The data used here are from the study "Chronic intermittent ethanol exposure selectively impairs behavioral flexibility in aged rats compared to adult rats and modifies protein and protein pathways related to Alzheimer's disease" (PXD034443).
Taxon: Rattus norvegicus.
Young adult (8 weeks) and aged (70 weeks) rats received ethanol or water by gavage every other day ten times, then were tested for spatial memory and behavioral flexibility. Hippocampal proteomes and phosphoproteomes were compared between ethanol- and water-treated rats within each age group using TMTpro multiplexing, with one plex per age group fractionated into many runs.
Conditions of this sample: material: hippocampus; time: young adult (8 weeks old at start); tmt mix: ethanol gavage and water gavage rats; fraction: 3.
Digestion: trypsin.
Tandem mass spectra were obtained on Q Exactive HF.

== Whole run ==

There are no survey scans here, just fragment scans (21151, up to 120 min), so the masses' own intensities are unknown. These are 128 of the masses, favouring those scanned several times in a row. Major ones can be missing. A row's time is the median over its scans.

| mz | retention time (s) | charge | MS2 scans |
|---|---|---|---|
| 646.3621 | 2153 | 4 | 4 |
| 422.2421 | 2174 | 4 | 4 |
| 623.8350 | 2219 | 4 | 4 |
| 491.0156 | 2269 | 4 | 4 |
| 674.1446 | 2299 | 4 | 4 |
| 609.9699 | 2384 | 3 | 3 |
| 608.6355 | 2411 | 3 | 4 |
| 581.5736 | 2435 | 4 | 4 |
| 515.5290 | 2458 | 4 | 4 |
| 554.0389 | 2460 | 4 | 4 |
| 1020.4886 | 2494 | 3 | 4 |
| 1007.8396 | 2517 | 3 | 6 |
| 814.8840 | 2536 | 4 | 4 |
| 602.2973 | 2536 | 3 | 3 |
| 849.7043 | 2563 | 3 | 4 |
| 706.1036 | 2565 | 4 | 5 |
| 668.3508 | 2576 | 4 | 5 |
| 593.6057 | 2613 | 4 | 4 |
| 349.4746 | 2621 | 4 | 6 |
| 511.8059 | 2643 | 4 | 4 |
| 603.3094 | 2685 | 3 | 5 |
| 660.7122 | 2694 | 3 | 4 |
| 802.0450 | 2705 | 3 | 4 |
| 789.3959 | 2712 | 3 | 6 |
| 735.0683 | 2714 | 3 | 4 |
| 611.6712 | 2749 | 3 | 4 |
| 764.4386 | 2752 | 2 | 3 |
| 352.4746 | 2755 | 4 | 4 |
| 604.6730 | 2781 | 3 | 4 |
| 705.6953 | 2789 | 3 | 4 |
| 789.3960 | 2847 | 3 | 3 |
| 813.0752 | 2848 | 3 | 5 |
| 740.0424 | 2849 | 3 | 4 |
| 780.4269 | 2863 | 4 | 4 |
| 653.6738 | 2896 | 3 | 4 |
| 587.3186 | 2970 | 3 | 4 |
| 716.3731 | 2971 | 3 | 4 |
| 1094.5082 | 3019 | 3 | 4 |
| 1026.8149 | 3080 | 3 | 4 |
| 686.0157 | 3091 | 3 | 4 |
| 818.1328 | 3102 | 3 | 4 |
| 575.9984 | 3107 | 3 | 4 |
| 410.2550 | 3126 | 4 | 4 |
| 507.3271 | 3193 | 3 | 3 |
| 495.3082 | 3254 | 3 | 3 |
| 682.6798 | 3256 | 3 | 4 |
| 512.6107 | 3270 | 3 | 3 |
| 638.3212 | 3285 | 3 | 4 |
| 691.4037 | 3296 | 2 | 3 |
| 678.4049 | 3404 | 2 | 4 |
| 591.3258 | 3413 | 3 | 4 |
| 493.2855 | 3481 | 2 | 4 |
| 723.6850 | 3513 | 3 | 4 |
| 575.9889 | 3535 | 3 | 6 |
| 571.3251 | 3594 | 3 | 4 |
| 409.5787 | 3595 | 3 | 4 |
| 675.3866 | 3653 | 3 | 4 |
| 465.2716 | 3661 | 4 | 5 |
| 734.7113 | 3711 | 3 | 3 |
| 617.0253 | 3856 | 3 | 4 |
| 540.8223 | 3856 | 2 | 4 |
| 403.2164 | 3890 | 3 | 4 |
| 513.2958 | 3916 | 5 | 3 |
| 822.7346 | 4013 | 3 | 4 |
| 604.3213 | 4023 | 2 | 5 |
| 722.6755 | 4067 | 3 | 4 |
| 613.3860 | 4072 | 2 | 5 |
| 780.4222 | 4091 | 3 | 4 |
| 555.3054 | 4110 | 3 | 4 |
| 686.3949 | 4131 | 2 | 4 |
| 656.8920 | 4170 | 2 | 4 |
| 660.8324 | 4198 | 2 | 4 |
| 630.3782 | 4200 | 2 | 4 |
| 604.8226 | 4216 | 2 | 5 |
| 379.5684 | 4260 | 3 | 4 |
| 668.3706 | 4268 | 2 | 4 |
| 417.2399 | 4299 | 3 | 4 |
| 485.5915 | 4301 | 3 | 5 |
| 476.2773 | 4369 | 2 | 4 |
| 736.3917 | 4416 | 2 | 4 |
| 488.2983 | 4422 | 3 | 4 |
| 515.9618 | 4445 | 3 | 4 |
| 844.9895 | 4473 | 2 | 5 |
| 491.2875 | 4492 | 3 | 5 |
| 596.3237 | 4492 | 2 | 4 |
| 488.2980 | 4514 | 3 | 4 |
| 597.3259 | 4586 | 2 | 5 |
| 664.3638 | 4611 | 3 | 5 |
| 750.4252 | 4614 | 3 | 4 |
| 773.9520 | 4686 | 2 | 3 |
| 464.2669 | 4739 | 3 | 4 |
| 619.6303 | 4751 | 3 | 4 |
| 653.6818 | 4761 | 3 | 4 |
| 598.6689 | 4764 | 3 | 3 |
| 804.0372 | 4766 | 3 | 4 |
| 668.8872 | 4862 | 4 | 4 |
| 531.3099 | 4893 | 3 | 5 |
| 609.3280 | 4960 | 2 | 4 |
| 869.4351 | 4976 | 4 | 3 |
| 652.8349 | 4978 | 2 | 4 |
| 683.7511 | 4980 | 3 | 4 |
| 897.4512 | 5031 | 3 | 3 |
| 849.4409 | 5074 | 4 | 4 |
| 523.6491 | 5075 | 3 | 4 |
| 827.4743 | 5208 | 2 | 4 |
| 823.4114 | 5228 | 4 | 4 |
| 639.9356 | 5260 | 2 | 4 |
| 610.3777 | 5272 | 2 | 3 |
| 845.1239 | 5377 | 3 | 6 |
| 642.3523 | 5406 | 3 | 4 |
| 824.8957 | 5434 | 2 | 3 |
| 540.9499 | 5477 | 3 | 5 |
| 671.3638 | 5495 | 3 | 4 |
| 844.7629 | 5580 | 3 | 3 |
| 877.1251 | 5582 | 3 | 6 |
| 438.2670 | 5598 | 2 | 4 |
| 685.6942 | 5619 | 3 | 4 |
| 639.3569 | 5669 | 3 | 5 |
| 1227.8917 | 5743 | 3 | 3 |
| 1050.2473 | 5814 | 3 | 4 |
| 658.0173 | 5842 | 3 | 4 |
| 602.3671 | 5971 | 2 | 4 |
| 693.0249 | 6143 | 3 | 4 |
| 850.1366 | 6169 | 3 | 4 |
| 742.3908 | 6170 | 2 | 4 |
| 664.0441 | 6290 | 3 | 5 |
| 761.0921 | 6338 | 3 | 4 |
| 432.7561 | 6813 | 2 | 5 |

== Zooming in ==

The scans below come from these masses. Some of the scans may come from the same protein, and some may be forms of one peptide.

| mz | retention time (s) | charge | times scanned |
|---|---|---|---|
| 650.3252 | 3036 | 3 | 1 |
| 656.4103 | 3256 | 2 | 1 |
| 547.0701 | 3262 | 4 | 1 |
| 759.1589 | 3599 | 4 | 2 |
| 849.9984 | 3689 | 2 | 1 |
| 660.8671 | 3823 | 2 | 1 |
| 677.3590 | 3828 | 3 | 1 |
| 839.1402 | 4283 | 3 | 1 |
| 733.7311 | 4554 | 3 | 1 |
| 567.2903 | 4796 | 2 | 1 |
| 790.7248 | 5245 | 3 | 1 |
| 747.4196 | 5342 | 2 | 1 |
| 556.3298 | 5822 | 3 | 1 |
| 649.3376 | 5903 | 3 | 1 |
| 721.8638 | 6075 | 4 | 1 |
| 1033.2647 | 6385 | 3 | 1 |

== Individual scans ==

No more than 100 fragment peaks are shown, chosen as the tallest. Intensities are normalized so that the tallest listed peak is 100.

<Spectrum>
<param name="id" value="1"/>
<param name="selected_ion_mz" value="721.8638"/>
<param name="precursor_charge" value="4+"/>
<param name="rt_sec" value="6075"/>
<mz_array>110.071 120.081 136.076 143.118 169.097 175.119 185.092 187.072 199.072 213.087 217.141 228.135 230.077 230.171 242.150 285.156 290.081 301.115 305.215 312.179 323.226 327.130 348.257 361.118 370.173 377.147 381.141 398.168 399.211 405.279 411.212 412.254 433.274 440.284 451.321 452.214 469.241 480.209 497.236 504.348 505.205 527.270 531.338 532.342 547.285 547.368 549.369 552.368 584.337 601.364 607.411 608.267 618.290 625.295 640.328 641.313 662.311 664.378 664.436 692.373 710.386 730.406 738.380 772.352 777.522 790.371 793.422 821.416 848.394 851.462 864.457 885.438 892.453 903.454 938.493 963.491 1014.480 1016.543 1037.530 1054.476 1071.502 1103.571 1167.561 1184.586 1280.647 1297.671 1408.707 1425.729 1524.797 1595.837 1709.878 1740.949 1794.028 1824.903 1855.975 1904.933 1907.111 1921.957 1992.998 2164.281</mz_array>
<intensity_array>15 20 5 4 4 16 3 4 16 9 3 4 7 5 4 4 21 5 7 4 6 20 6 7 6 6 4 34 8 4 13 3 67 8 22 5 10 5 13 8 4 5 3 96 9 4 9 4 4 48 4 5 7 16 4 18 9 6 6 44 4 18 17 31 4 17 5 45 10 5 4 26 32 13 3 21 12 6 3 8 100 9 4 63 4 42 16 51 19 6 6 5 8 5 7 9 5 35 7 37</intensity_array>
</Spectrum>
Sequences that fit: {"(tmtpro)-QVC(cam)EAAPDNAVQLLGELMNQSHR": "99%"}
Protein: N-acetylgalactosamine kinase (Galk2, Q5XIG6)
Peak labels:
- y(1), 175.119
- y(2), 312.179
- y(3), 399.211
- y(4), 527.270
- y(5), 641.313
- y(6), 772.352
- y(7), 885.438
- y(8), 1014.480
- y(9), 1071.502
- y(10), 1184.586
- y(11), 1297.671
- y(12), 1425.729
- y(13), 1524.797
- y(14), 1595.837
- y(15), 1709.878
- y(16), 1824.903
- y(17), 1921.957
- y(18), 1992.998
- b(1), 433.274
- b(2), 532.342
- b(3), 692.373
- b(4), 821.416
- b(5), 892.453
- b(6), 963.491
- y(9)-NH3, 1054.476
- y(10)-NH3, 1167.561
- y(11)-NH3, 1280.647
- y(11)-H2O(2+), 640.328
- y(12)-NH3, 1408.707
- y(17)-NH3, 1904.933
- a(1), 405.279
- a(2), 504.348
- a(3), 664.378
- a(4), 793.422
- a(5), 864.457
- AP internal, 169.097
- PD-CO internal, 185.092
- GE internal, 187.072
- PD internal, 213.087
- VQ internal, 228.135
- DN internal, 230.077
- QL internal, 242.150
- NAV internal, 285.156
- C(cam)E internal, 290.081
- DNA internal, 301.115
- PDN internal, 327.130
- C(cam)EA internal, 361.118
- APDN internal, 398.168
- AVQL internal, 412.254
- PDNAV internal, 497.236
- PDNAVQ internal, 625.295
- Imm-H, 110.071
- cleaved tag, 305.215

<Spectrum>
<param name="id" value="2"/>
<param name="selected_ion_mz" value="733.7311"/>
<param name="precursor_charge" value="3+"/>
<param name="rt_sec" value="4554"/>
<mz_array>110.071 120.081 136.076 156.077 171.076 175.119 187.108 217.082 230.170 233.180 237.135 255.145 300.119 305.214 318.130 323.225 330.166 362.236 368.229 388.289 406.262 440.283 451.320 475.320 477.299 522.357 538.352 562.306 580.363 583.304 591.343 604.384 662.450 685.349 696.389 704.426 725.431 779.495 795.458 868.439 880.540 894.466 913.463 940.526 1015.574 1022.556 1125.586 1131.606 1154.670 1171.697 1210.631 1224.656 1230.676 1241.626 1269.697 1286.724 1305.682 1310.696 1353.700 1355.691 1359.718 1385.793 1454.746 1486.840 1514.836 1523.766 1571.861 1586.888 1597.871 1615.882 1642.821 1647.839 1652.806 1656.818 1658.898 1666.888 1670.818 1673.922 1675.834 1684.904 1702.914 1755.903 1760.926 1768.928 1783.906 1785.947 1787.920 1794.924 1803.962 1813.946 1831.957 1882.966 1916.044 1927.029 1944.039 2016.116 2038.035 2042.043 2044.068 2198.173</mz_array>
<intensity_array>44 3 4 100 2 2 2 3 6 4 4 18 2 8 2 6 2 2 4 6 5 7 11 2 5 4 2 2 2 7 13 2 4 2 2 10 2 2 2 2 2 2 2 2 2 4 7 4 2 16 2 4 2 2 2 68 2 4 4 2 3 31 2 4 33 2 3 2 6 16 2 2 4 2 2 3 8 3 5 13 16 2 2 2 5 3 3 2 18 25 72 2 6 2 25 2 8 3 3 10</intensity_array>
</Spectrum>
Sequences that fit: none found

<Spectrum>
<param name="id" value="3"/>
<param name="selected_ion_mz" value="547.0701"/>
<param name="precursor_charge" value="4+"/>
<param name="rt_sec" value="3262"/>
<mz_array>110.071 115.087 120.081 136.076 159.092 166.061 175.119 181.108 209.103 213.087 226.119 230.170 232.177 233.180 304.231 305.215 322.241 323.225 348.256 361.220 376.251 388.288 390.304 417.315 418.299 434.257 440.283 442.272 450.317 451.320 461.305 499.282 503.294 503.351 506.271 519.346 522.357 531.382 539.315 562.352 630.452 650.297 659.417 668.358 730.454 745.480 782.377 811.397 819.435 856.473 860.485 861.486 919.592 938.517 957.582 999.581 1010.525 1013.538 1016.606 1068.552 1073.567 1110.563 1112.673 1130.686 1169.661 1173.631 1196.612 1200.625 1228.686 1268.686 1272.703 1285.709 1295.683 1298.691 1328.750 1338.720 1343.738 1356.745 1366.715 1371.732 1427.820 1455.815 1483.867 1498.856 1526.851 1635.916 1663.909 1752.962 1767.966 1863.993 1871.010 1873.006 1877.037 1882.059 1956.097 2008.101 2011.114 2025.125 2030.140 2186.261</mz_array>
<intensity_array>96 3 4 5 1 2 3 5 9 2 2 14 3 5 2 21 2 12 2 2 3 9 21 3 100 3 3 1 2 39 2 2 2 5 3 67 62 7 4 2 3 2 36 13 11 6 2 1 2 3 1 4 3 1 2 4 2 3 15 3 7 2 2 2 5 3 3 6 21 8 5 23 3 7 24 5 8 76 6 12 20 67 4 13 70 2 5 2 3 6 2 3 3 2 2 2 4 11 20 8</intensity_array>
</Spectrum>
Sequences that fit: {"(tmtpro)-ILVDRDPDGAVAHAK(tmtpro)": "99%"}
Protein: DNA polymerase delta catalytic subunit (Pold1, O54747)
Peak labels:
- y(1), 451.320
- y(2), 522.357
- y(3), 659.417
- y(4), 730.454
- y(7), 957.582
- y(9), 1169.661
- y(14), 1767.966
- b(1), 418.299
- b(2), 531.382
- b(3), 630.452
- b(4), 745.480
- b(6), 1016.606
- b(8), 1228.686
- b(9), 1285.709
- b(10), 1356.745
- b(11), 1455.815
- b(12), 1526.851
- b(13), 1663.909
- y(6)-NH3(2+), 442.272
- y(13)-NH3(2+), 819.435
- b(6)-NH3, 999.581
- b(9)-NH3, 1268.686
- a(1), 390.304
- a(10), 1328.750
- a(11), 1427.820
- a(12), 1498.856
- a(13), 1635.916
- AH-CO internal, 181.108
- AH internal, 209.103
- DP internal, 213.087
- Imm-H, 110.071
- cleaved tag, 305.215

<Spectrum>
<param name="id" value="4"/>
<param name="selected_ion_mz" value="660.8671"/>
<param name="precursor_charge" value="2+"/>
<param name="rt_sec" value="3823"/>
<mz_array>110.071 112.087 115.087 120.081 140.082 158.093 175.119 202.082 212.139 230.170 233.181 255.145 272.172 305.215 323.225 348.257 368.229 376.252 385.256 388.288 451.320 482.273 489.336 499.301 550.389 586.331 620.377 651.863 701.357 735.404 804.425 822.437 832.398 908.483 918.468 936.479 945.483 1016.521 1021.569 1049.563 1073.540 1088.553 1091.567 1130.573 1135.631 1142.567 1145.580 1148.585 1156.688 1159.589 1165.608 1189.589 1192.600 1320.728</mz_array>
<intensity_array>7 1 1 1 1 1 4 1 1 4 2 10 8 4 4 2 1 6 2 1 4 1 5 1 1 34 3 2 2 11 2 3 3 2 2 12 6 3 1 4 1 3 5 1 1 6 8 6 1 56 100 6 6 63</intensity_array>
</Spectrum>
Sequences that fit: {"(tmtpro)-ALMDSNLPR": "99%"}
Protein: Huntingtin (Htt, P51111)
Peak labels:
- y(1), 175.119
- y(2), 272.172
- y(3), 385.256
- y(4), 499.301
- y(5), 586.331
- y(6), 701.357
- y(7), 832.398
- y(8), 945.483
- b(1), 376.252
- b(2), 489.336
- b(3), 620.377
- b(4), 735.404
- b(5), 822.437
- b(6), 936.479
- b(7), 1049.563
- y(1)-NH3, 158.093
- y(2)-NH3, 255.145
- y(3)-NH3, 368.229
- y(4)-NH3, 482.273
- b(5)-H2O, 804.425
- b(6)-H2O, 918.468
- a(1), 348.257
- a(6), 908.483
- a(7), 1021.569
- p-H2O(2+), 651.863
- p, 1320.728
- Imm-R-NH3, 112.087
- cleaved tag, 305.215

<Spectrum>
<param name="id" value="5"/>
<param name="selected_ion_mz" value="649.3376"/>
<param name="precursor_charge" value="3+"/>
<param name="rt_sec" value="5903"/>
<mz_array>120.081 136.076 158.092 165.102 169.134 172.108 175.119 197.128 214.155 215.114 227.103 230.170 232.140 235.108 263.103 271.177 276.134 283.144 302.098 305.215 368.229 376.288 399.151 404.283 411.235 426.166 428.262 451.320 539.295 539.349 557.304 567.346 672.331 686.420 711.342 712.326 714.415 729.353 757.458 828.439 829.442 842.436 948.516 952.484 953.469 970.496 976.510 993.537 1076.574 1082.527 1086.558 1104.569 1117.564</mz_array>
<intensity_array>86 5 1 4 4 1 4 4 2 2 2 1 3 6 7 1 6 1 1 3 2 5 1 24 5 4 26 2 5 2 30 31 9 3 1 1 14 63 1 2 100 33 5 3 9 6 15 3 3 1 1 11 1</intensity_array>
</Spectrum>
Sequences that fit: {"(tmtpro)-VYFDFQIGDEPVGR": "99%"}
Protein: Peptidyl-prolyl cis-trans isomerase B (Ppib, P24368)
Peak labels:
- y(1), 175.119
- y(2), 232.140
- y(4), 428.262
- y(5), 557.304
- y(6), 672.331
- y(7), 729.353
- y(8), 842.436
- y(9), 970.496
- y(10), 1117.564
- b(1), 404.283
- b(2), 567.346
- b(3), 714.415
- b(4), 829.442
- b(5), 976.510
- b(6), 1104.569
- y(1)-NH3, 158.092
- y(2)-NH3, 215.114
- y(4)-NH3, 411.235
- y(5)-H2O, 539.295
- y(7)-H2O, 711.342
- y(7)-NH3, 712.326
- y(9)-H2O, 952.484
- y(9)-NH3, 953.469
- b(6)-H2O, 1086.558
- a(1), 376.288
- a(2), 539.349
- a(3), 686.420
- a(5), 948.516
- a(6), 1076.574
- PV-CO internal, 169.134
- PV internal, 197.128
- EP internal, 227.103
- FD-CO internal, 235.108
- FD internal, 263.103
- FQ internal, 276.134
- GDE internal, 302.098
- GDEP internal, 399.151
- YFD internal, 426.166
- Imm-F, 120.081
- Imm-Y, 136.076
- cleaved tag, 305.215

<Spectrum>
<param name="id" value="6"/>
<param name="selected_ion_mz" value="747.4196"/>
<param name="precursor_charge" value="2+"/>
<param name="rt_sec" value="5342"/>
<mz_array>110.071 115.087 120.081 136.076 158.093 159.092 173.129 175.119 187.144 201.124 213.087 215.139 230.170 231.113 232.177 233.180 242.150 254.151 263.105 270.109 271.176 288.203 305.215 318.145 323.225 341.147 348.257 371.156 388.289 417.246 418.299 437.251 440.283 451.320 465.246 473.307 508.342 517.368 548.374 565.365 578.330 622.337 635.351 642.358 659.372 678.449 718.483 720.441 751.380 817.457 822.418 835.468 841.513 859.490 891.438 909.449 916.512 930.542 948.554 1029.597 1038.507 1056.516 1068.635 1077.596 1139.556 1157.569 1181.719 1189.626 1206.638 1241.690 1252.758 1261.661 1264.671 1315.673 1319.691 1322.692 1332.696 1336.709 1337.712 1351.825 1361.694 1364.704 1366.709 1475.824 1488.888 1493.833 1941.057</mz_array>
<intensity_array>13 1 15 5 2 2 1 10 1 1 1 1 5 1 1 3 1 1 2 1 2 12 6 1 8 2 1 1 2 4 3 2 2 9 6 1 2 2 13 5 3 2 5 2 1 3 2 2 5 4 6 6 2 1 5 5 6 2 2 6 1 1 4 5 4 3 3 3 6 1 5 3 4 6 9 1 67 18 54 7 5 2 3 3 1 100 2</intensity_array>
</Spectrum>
Sequences that fit: {"(tmtpro)-C(cam)LGISLEELR": "99%"}
Protein: N-acetylgalactosamine kinase (Galk2, Q5XIG6)
Peak labels:
- y(1), 175.119
- y(2), 288.203
- y(3), 417.246
- y(5), 659.372
- y(7), 859.490
- y(8), 916.512
- y(9), 1029.597
- b(1), 465.246
- b(2), 578.330
- b(3), 635.351
- b(5), 835.468
- b(6), 948.554
- b(7), 1077.596
- b(8), 1206.638
- y(1)-NH3, 158.093
- y(2)-NH3, 271.176
- b(5)-H2O, 817.457
- b(6)-H2O, 930.542
- a(1), 437.251
- p, 1493.833
- cleaved tag, 305.215

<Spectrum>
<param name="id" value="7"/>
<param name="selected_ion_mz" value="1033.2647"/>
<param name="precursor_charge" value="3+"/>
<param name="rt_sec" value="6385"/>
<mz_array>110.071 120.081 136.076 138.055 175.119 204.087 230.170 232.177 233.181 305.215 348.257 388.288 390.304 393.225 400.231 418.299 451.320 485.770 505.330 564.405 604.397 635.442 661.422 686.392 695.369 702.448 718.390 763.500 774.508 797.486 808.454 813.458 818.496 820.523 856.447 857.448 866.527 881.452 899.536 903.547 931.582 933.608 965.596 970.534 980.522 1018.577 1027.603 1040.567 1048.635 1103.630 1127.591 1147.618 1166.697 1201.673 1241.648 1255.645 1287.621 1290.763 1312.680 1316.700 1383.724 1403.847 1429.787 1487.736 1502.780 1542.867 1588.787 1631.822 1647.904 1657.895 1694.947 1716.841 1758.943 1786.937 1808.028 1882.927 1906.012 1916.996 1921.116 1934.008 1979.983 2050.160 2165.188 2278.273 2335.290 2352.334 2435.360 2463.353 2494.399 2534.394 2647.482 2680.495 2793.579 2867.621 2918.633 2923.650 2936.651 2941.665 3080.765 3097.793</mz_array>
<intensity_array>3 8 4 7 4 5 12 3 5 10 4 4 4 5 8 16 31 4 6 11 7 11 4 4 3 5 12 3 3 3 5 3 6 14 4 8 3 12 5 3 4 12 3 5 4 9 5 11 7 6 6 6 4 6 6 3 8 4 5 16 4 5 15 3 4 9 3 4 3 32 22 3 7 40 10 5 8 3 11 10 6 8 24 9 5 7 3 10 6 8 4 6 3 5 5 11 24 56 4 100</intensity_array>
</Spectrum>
Sequences that fit: {"(tmtpro)-LSVGLEDEK(tmtpro)DLLEDLGQALK(tmtpro)": "99%"}
Protein: Cystathionine gamma-lyase (Cth, P18757)
Peak labels:
- y(1), 451.320
- y(2), 564.405
- y(3), 635.442
- y(4), 763.500
- y(5), 820.523
- y(6), 933.608
- y(7), 1048.635
- y(9), 1290.763
- y(10), 1403.847
- y(17), 2494.399
- y(19), 2680.495
- b(1), 418.299
- b(2), 505.330
- b(3), 604.397
- b(4), 661.422
- b(5), 774.508
- b(6), 903.547
- b(7), 1018.577
- b(8), 1147.618
- b(10), 1694.947
- b(11), 1808.028
- b(12), 1921.116
- b(13), 2050.160
- b(14), 2165.188
- b(15), 2278.273
- b(16), 2335.290
- b(17), 2463.353
- b(18), 2534.394
- b(19), 2647.482
- a(1), 390.304
- a(17), 2435.360
- p, 3097.793
- cleaved tag, 305.215

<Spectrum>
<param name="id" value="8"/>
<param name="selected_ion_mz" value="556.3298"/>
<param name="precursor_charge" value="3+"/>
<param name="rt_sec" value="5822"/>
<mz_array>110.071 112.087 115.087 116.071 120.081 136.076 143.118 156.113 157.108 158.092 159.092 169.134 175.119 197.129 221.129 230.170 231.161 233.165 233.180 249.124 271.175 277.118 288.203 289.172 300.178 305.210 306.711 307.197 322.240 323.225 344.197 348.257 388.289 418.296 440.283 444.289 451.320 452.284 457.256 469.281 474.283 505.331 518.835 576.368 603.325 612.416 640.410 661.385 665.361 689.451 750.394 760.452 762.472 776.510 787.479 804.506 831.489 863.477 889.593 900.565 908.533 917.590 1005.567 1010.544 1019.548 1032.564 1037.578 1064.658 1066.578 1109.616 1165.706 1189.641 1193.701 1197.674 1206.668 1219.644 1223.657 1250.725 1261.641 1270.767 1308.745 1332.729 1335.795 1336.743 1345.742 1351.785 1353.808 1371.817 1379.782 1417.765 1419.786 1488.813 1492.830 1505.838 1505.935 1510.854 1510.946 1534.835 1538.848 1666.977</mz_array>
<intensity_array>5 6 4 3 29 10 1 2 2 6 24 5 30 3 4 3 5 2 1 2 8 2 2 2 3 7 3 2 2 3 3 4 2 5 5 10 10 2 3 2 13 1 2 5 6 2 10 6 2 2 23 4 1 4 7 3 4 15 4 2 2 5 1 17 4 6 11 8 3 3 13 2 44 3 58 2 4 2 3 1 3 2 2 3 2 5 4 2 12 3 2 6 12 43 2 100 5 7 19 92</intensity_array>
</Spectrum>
Sequences that fit: {"(tmtpro)-RPVFIFEWLR": "99%"}
Protein: HEAT repeat containing 5B (Heatr5b, A0ABK0LGW6)
Peak labels:
- y(1), 175.119
- y(2), 288.203
- y(3), 474.283
- y(4), 603.325
- y(5), 750.394
- y(6), 863.477
- y(7), 1010.544
- y(8), 1109.616
- y(9), 1206.668
- b(1)(2+), 231.161
- b(4), 804.506
- b(5), 917.590
- b(6), 1064.658
- b(7), 1193.701
- b(8), 1379.782
- y(1)-H2O, 157.108
- y(1)-NH3, 158.092
- y(2)-NH3, 271.175
- y(3)-NH3, 457.256
- y(9)-NH3, 1189.641
- b(3)-NH3, 640.410
- b(4)-NH3, 787.479
- b(5)-NH3, 900.565
- a(4), 776.510
- a(5), 889.593
- a(7), 1165.706
- a(8), 1351.785
- p, 1666.977
- PVF internal, 344.197
- Imm-R-NH3, 112.087
- Imm-F, 120.081
- Imm-W, 159.092

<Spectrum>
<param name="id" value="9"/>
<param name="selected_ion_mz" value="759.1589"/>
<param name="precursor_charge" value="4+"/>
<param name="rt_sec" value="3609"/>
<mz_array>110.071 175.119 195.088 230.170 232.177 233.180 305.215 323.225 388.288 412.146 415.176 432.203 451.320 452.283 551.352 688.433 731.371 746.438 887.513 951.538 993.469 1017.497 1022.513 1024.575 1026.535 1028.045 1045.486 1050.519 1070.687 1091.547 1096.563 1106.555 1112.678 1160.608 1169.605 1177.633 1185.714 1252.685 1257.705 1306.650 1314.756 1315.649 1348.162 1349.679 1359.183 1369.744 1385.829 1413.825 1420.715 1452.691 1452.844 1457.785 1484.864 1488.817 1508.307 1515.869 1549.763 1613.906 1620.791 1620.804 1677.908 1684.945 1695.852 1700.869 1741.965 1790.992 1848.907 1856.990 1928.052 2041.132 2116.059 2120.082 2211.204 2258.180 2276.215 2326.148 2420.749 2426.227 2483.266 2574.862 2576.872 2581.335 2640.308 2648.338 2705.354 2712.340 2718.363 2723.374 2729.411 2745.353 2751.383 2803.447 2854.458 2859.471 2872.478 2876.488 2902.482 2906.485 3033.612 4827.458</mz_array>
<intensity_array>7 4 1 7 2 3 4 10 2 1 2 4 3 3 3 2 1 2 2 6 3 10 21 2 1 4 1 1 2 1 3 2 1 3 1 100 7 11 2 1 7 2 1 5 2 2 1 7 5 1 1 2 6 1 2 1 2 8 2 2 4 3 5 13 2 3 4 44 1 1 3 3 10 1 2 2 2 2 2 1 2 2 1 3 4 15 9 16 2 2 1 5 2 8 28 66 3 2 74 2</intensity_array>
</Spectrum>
Sequences that fit: {"(tmtpro)-FVSK(tmtpro)DEVAEAGDPESK(tmtpro)PC(cam)R": "99%"}
Protein: Huntingtin (Htt, P51111)
Peak labels:
- y(1), 175.119
- y(3), 432.203
- y(5), 951.538
- y(7), 1177.633
- y(9), 1349.679
- y(10), 1420.715
- y(11), 1549.763
- y(12), 1620.791
- y(14), 1848.907
- y(17), 2483.266
- b(1), 452.283
- b(2), 551.352
- b(4), 1070.687
- b(5), 1185.714
- b(6), 1314.756
- b(7), 1413.825
- b(8), 1484.864
- b(9), 1613.906
- b(10), 1684.945
- b(11), 1741.965
- b(12), 1856.990
- y(3)-NH3, 415.176
- y(7)-NH3, 1160.608
- a(7), 1385.829
- p, 3033.612
- PESK(tmtpro) internal, 746.438
- cleaved tag, 305.215

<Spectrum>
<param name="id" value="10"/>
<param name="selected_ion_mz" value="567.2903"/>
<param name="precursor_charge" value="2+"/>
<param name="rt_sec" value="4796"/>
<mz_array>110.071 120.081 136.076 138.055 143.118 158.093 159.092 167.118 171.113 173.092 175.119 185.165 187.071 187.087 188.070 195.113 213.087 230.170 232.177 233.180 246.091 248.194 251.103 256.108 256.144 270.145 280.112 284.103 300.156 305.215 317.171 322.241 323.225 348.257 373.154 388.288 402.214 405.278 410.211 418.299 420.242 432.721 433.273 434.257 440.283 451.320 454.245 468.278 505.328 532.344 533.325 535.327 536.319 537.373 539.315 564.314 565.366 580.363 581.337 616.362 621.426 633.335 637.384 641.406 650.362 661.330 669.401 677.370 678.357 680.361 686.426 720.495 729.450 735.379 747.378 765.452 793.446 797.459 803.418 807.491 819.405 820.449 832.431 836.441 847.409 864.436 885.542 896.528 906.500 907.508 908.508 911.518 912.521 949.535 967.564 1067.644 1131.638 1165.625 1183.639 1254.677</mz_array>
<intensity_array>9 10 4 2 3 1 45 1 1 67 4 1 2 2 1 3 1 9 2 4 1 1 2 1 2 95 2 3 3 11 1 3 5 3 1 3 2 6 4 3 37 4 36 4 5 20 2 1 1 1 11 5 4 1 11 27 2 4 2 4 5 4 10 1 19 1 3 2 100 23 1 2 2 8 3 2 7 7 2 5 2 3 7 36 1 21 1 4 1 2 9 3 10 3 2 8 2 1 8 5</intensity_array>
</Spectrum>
Sequences that fit: {"(tmtpro)-QMNWPPG": "95%"}
Protein: Adenosine 5'-monophosphoramidase HINT1 (Hint1, P62959)
Peak labels:
- y(2), 173.092
- y(3), 270.145
- b(1), 433.273
- b(2), 564.314
- b(3), 678.357
- b(4), 864.436
- b(3)-NH3, 661.330
- b(4)-NH3, 847.409
- a(1), 405.278
- a(2), 536.319
- a(3), 650.362
- a(4), 836.441
- PP-CO internal, 167.118
- PP internal, 195.113
- MN internal, 246.091
- Imm-W, 159.092
- cleaved tag, 305.215

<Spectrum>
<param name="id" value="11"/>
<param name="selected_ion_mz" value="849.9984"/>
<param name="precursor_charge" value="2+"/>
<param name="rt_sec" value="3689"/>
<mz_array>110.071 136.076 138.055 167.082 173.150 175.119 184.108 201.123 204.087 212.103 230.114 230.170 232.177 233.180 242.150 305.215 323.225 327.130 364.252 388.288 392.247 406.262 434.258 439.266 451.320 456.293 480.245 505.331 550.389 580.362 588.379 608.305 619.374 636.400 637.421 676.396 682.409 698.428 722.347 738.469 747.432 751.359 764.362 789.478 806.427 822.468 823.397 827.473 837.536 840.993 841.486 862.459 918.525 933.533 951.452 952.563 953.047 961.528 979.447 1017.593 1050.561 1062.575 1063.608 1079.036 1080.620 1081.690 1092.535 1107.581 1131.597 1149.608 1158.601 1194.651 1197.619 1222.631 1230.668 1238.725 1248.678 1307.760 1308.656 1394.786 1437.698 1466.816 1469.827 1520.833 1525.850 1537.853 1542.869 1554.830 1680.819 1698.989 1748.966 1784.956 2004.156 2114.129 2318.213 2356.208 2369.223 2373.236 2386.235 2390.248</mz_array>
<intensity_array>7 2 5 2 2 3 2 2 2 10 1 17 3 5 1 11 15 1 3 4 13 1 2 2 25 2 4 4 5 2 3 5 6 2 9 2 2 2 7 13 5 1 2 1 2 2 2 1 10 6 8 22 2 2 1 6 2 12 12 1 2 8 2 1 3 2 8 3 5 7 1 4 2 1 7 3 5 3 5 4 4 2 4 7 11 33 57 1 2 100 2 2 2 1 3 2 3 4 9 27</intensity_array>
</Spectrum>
Sequences that fit: {"(tmtpro)-SLNQDVTSVK(tmtpro)": "99%"}
Protein: Serine/threonine-protein kinase WNK3 (Wnk3, A0A1W2Q671)
Peak labels:
- y(1), 451.320
- y(2), 550.389
- y(3), 637.421
- y(4), 738.469
- y(5), 837.536
- y(6), 952.563
- y(7), 1080.620
- y(9), 1307.760
- b(1), 392.247
- b(2), 505.331
- b(3), 619.374
- b(4), 747.432
- b(5), 862.459
- b(6), 961.528
- b(7), 1062.575
- b(8), 1149.608
- b(9), 1248.678
- b(8)-H2O, 1131.597
- b(9)-H2O, 1230.668
- a(1), 364.252
- a(6), 933.533
- p-H2O(2+), 840.993
- p-NH3(2+), 841.486
- p, 1698.989
- cleaved tag, 305.215

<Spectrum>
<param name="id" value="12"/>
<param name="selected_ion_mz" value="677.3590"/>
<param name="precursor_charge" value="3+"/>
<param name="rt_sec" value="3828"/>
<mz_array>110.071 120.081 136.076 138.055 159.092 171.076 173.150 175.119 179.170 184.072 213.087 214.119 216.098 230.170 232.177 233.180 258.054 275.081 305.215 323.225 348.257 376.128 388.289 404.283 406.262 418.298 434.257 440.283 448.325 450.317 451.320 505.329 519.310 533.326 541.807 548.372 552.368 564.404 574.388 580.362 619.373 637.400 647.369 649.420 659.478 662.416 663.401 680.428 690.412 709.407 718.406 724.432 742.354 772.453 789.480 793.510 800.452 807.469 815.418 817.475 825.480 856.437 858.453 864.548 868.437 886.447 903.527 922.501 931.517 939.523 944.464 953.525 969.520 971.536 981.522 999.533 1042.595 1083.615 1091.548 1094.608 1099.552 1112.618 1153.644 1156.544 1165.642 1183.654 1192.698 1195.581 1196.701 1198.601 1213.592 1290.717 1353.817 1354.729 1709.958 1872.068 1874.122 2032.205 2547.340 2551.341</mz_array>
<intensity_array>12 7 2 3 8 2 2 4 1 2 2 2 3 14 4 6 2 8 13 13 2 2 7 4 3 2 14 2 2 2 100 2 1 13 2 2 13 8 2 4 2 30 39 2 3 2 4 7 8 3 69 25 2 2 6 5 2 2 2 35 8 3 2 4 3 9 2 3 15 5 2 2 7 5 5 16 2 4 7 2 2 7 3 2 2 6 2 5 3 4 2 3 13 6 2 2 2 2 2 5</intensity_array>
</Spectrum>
Sequences that fit: {"(tmtpro)-EVNAVNC(cam)NTSWK(tmtpro)": "99%"}
Protein: Inositol 1,4,5-trisphosphate-gated calcium channel ITPR2 (Itpr2, P29995)
Peak labels:
- y(1), 451.320
- y(2), 637.400
- y(3), 724.432
- y(4), 825.480
- y(5), 939.523
- y(6), 1099.552
- y(7), 1213.592
- b(1), 434.257
- b(2), 533.326
- b(3), 647.369
- b(4), 718.406
- b(5), 817.475
- b(6), 931.517
- b(7), 1091.548
- y(4)-H2O, 807.469
- y(5)-NH3, 922.501
- y(7)-H2O, 1195.581
- b(5)-NH3, 800.452
- a(1), 406.262
- a(2), 505.329
- a(3), 619.373
- a(4), 690.412
- a(5), 789.480
- a(6), 903.527
- VN internal, 214.119
- NT internal, 216.098
- NC(cam) internal, 275.081
- C(cam)NT internal, 376.128
- Imm-W, 159.092
- cleaved tag, 305.215

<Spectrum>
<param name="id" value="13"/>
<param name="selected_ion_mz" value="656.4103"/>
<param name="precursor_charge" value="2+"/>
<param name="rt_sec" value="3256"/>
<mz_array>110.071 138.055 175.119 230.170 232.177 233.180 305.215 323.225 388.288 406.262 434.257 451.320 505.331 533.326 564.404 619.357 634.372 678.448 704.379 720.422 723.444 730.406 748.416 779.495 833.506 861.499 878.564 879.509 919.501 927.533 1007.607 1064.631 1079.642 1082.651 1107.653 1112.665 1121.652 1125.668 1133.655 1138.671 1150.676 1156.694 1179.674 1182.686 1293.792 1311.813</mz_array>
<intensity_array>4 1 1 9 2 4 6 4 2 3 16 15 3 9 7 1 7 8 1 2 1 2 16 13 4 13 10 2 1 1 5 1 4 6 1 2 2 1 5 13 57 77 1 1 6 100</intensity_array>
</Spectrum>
Sequences that fit: {"(tmtpro)-EVAGSIK(tmtpro)": "90%"}
Protein: Protein DDI1 homolog 1 (Ddi1, A0JPP7)
Peak labels:
- y(1), 451.320
- y(2), 564.404
- y(5), 779.495
- y(6), 878.564
- b(1), 434.257
- b(2), 533.326
- b(5), 748.416
- b(6), 861.499
- b(5)-H2O, 730.406
- a(1), 406.262
- a(2), 505.331
- a(5), 720.422
- a(6), 833.506
- p, 1311.813
- cleaved tag, 305.215

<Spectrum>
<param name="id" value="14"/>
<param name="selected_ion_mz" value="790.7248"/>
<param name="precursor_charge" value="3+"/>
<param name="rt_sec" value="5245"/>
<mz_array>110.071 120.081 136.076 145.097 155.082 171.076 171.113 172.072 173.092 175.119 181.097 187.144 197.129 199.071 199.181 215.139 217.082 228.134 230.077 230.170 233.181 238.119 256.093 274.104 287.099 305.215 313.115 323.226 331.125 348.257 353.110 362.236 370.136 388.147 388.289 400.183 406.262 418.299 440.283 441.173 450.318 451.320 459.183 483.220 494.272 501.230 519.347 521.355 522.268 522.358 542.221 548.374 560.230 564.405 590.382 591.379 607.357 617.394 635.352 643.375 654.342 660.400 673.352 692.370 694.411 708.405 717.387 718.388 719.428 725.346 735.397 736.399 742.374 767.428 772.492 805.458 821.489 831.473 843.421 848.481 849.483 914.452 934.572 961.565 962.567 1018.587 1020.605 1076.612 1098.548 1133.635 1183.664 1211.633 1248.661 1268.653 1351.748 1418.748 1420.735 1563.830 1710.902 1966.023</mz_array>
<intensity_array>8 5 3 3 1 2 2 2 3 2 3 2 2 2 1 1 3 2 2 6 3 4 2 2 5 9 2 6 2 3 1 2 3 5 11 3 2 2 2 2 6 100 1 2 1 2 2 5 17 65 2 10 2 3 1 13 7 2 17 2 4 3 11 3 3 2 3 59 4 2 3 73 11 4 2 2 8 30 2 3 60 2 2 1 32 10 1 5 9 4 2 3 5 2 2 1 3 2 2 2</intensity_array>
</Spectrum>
Sequences that fit: no confident match

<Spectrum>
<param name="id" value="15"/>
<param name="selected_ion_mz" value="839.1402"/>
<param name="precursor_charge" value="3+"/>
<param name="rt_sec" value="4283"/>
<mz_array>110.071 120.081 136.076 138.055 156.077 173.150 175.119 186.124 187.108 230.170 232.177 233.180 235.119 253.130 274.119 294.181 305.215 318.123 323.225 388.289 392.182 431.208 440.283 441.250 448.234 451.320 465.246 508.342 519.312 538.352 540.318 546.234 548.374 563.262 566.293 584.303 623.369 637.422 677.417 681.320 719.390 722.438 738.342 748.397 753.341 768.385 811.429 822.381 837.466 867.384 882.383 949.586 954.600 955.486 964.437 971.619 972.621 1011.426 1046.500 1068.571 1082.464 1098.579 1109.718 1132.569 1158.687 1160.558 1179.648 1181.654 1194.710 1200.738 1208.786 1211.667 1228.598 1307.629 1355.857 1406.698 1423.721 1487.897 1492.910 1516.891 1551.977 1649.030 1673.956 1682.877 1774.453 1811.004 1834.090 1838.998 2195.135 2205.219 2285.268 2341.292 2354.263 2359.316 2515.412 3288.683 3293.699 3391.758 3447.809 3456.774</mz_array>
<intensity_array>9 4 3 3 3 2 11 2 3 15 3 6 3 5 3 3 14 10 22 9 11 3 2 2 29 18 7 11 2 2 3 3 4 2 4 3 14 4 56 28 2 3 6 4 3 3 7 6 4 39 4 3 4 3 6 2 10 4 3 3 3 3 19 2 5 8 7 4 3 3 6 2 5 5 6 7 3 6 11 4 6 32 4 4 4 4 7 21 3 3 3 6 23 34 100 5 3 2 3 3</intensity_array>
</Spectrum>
Sequences that fit: {"(tmtpro)-C(cam)TN(deam)GEPPVFVK(tmtpro)PEK(tmtpro)": "99%"}
Protein: Metabotropic glutamate receptor 7 (Grm7, P35400)
Peak labels:
- y(1), 451.320
- y(3), 677.417
- y(4), 1109.718
- y(5), 1208.786
- y(6), 1355.857
- y(8), 1551.977
- y(9), 1649.030
- b(1), 465.246
- b(2), 566.293
- b(3), 681.320
- b(4), 738.342
- b(5), 867.384
- b(6), 964.437
- b(8), 1160.558
- b(9), 1307.629
- b(10), 1406.698
- b(11), 1838.998
- a(8), 1132.569
- a(11), 1811.004
- p, 2515.412
- PPV internal, 294.181
- PPVF internal, 441.250
- PPVFV internal, 540.318
- PPVFVK(tmtpro) internal, 972.621
- Imm-F, 120.081
- cleaved tag, 305.215

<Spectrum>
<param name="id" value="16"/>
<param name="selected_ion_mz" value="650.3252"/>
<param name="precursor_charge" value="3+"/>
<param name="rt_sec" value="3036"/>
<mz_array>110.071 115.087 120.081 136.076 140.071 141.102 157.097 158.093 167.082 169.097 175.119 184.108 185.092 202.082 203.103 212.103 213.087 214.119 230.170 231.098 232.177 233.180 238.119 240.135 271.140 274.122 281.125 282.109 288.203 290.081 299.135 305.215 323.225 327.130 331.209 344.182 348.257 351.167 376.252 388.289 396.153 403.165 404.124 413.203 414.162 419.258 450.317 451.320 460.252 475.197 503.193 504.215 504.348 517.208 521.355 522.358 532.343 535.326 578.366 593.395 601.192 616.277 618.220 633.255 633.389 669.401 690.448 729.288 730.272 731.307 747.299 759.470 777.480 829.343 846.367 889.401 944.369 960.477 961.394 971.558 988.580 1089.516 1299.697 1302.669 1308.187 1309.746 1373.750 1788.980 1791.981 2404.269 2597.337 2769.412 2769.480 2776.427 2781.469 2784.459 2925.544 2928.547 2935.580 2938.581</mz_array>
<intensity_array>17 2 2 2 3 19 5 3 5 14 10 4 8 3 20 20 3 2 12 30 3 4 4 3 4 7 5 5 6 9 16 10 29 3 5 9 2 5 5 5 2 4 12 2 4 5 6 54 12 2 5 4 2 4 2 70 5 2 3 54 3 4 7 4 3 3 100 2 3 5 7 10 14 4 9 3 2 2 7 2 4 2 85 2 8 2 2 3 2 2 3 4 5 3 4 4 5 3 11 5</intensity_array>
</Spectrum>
Sequences that fit: {"TELC(cam)ENVDPNSPAAK(tmtpro)": "99%"}
Protein: Metabotropic glutamate receptor 7 (Grm7, P35400)
Peak labels:
- y(1), 451.320
- y(2), 522.358
- y(3), 593.395
- y(4), 690.448
- y(5), 777.480
- y(7), 988.580
- b(2), 231.098
- b(3), 344.182
- b(4), 504.215
- b(5), 633.255
- b(6), 747.299
- b(7), 846.367
- b(8), 961.394
- y(2)-H2O, 504.348
- y(5)-H2O, 759.470
- y(7)-NH3, 971.558
- y(10)-NH3, 1299.697
- b(2)-H2O, 213.087
- b(6)-H2O, 729.288
- b(6)-NH3, 730.272
- b(7)-NH3, 829.343
- b(8)-NH3, 944.369
- a(2), 203.103
- PA-CO internal, 141.102
- SP-CO internal, 157.097
- SP-H2O internal, 167.082
- PA internal, 169.097
- PN-CO internal, 184.108
- SP internal, 185.092
- NS internal, 202.082
- PN internal, 212.103
- NV internal, 214.119
- PAA internal, 240.135
- LC(cam) internal, 274.122
- PNS-H2O internal, 281.125
- C(cam)E internal, 290.081
- PNS internal, 299.135
- DPN internal, 327.130
- ELC(cam) internal, 403.165
- C(cam)EN internal, 404.124
- DPNS internal, 414.162
- C(cam)ENV internal, 503.193
- LC(cam)EN internal, 517.208
- cleaved tag, 305.215

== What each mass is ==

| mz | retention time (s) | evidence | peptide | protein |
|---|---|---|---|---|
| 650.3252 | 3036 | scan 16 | TELC(cam)ENVDPNSPAAK(tmtpro) | Grm7 |
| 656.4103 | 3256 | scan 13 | (tmtpro)-EVAGSIK(tmtpro) | Ddi1 |
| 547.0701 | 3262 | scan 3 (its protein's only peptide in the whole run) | (tmtpro)-ILVDRDPDGAVAHAK(tmtpro) | Pold1 (rests on one peptide) |
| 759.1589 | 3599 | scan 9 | (tmtpro)-FVSK(tmtpro)DEVAEAGDPESK(tmtpro)PC(cam)R | Htt |
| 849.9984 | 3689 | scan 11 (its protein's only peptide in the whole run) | (tmtpro)-SLNQDVTSVK(tmtpro) | Wnk3 (rests on one peptide) |
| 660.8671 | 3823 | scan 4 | (tmtpro)-ALMDSNLPR | Htt |
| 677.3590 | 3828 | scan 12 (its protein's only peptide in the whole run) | (tmtpro)-EVNAVNC(cam)NTSWK(tmtpro) | Itpr2 (rests on one peptide) |
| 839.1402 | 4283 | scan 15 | (tmtpro)-C(cam)TN(deam)GEPPVFVK(tmtpro)PEK(tmtpro) | Grm7 |
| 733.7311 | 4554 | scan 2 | unknown | - |
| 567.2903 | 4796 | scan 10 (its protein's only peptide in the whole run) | (tmtpro)-QMNWPPG | Hint1 (rests on one peptide) |
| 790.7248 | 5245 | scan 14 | unknown | - |
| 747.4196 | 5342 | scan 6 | (tmtpro)-C(cam)LGISLEELR | Galk2 |
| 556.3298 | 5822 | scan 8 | (tmtpro)-RPVFIFEWLR | Heatr5b |
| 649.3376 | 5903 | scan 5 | (tmtpro)-VYFDFQIGDEPVGR | Ppib |
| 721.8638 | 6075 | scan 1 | (tmtpro)-QVC(cam)EAAPDNAVQLLGELMNQSHR | Galk2 |
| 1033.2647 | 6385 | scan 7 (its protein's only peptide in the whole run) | (tmtpro)-LSVGLEDEK(tmtpro)DLLEDLGQALK(tmtpro) | Cth (rests on one peptide) |

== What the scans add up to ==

- Scans 1 and 6: 2 peptides of N-acetylgalactosamine kinase (Galk2, Q5XIG6). These scans cover residues 303-312 and 347-369 of its 458 residues.
- Scans 4 and 9: 2 peptides of Huntingtin (Htt, P51111). These scans cover residues 127-135 and 618-636 of its 3110 residues.
- Scans 15 and 16: 2 peptides of Metabotropic glutamate receptor 7 (Grm7, P35400). These scans cover residues 136-149 and 890-904 of its 915 residues.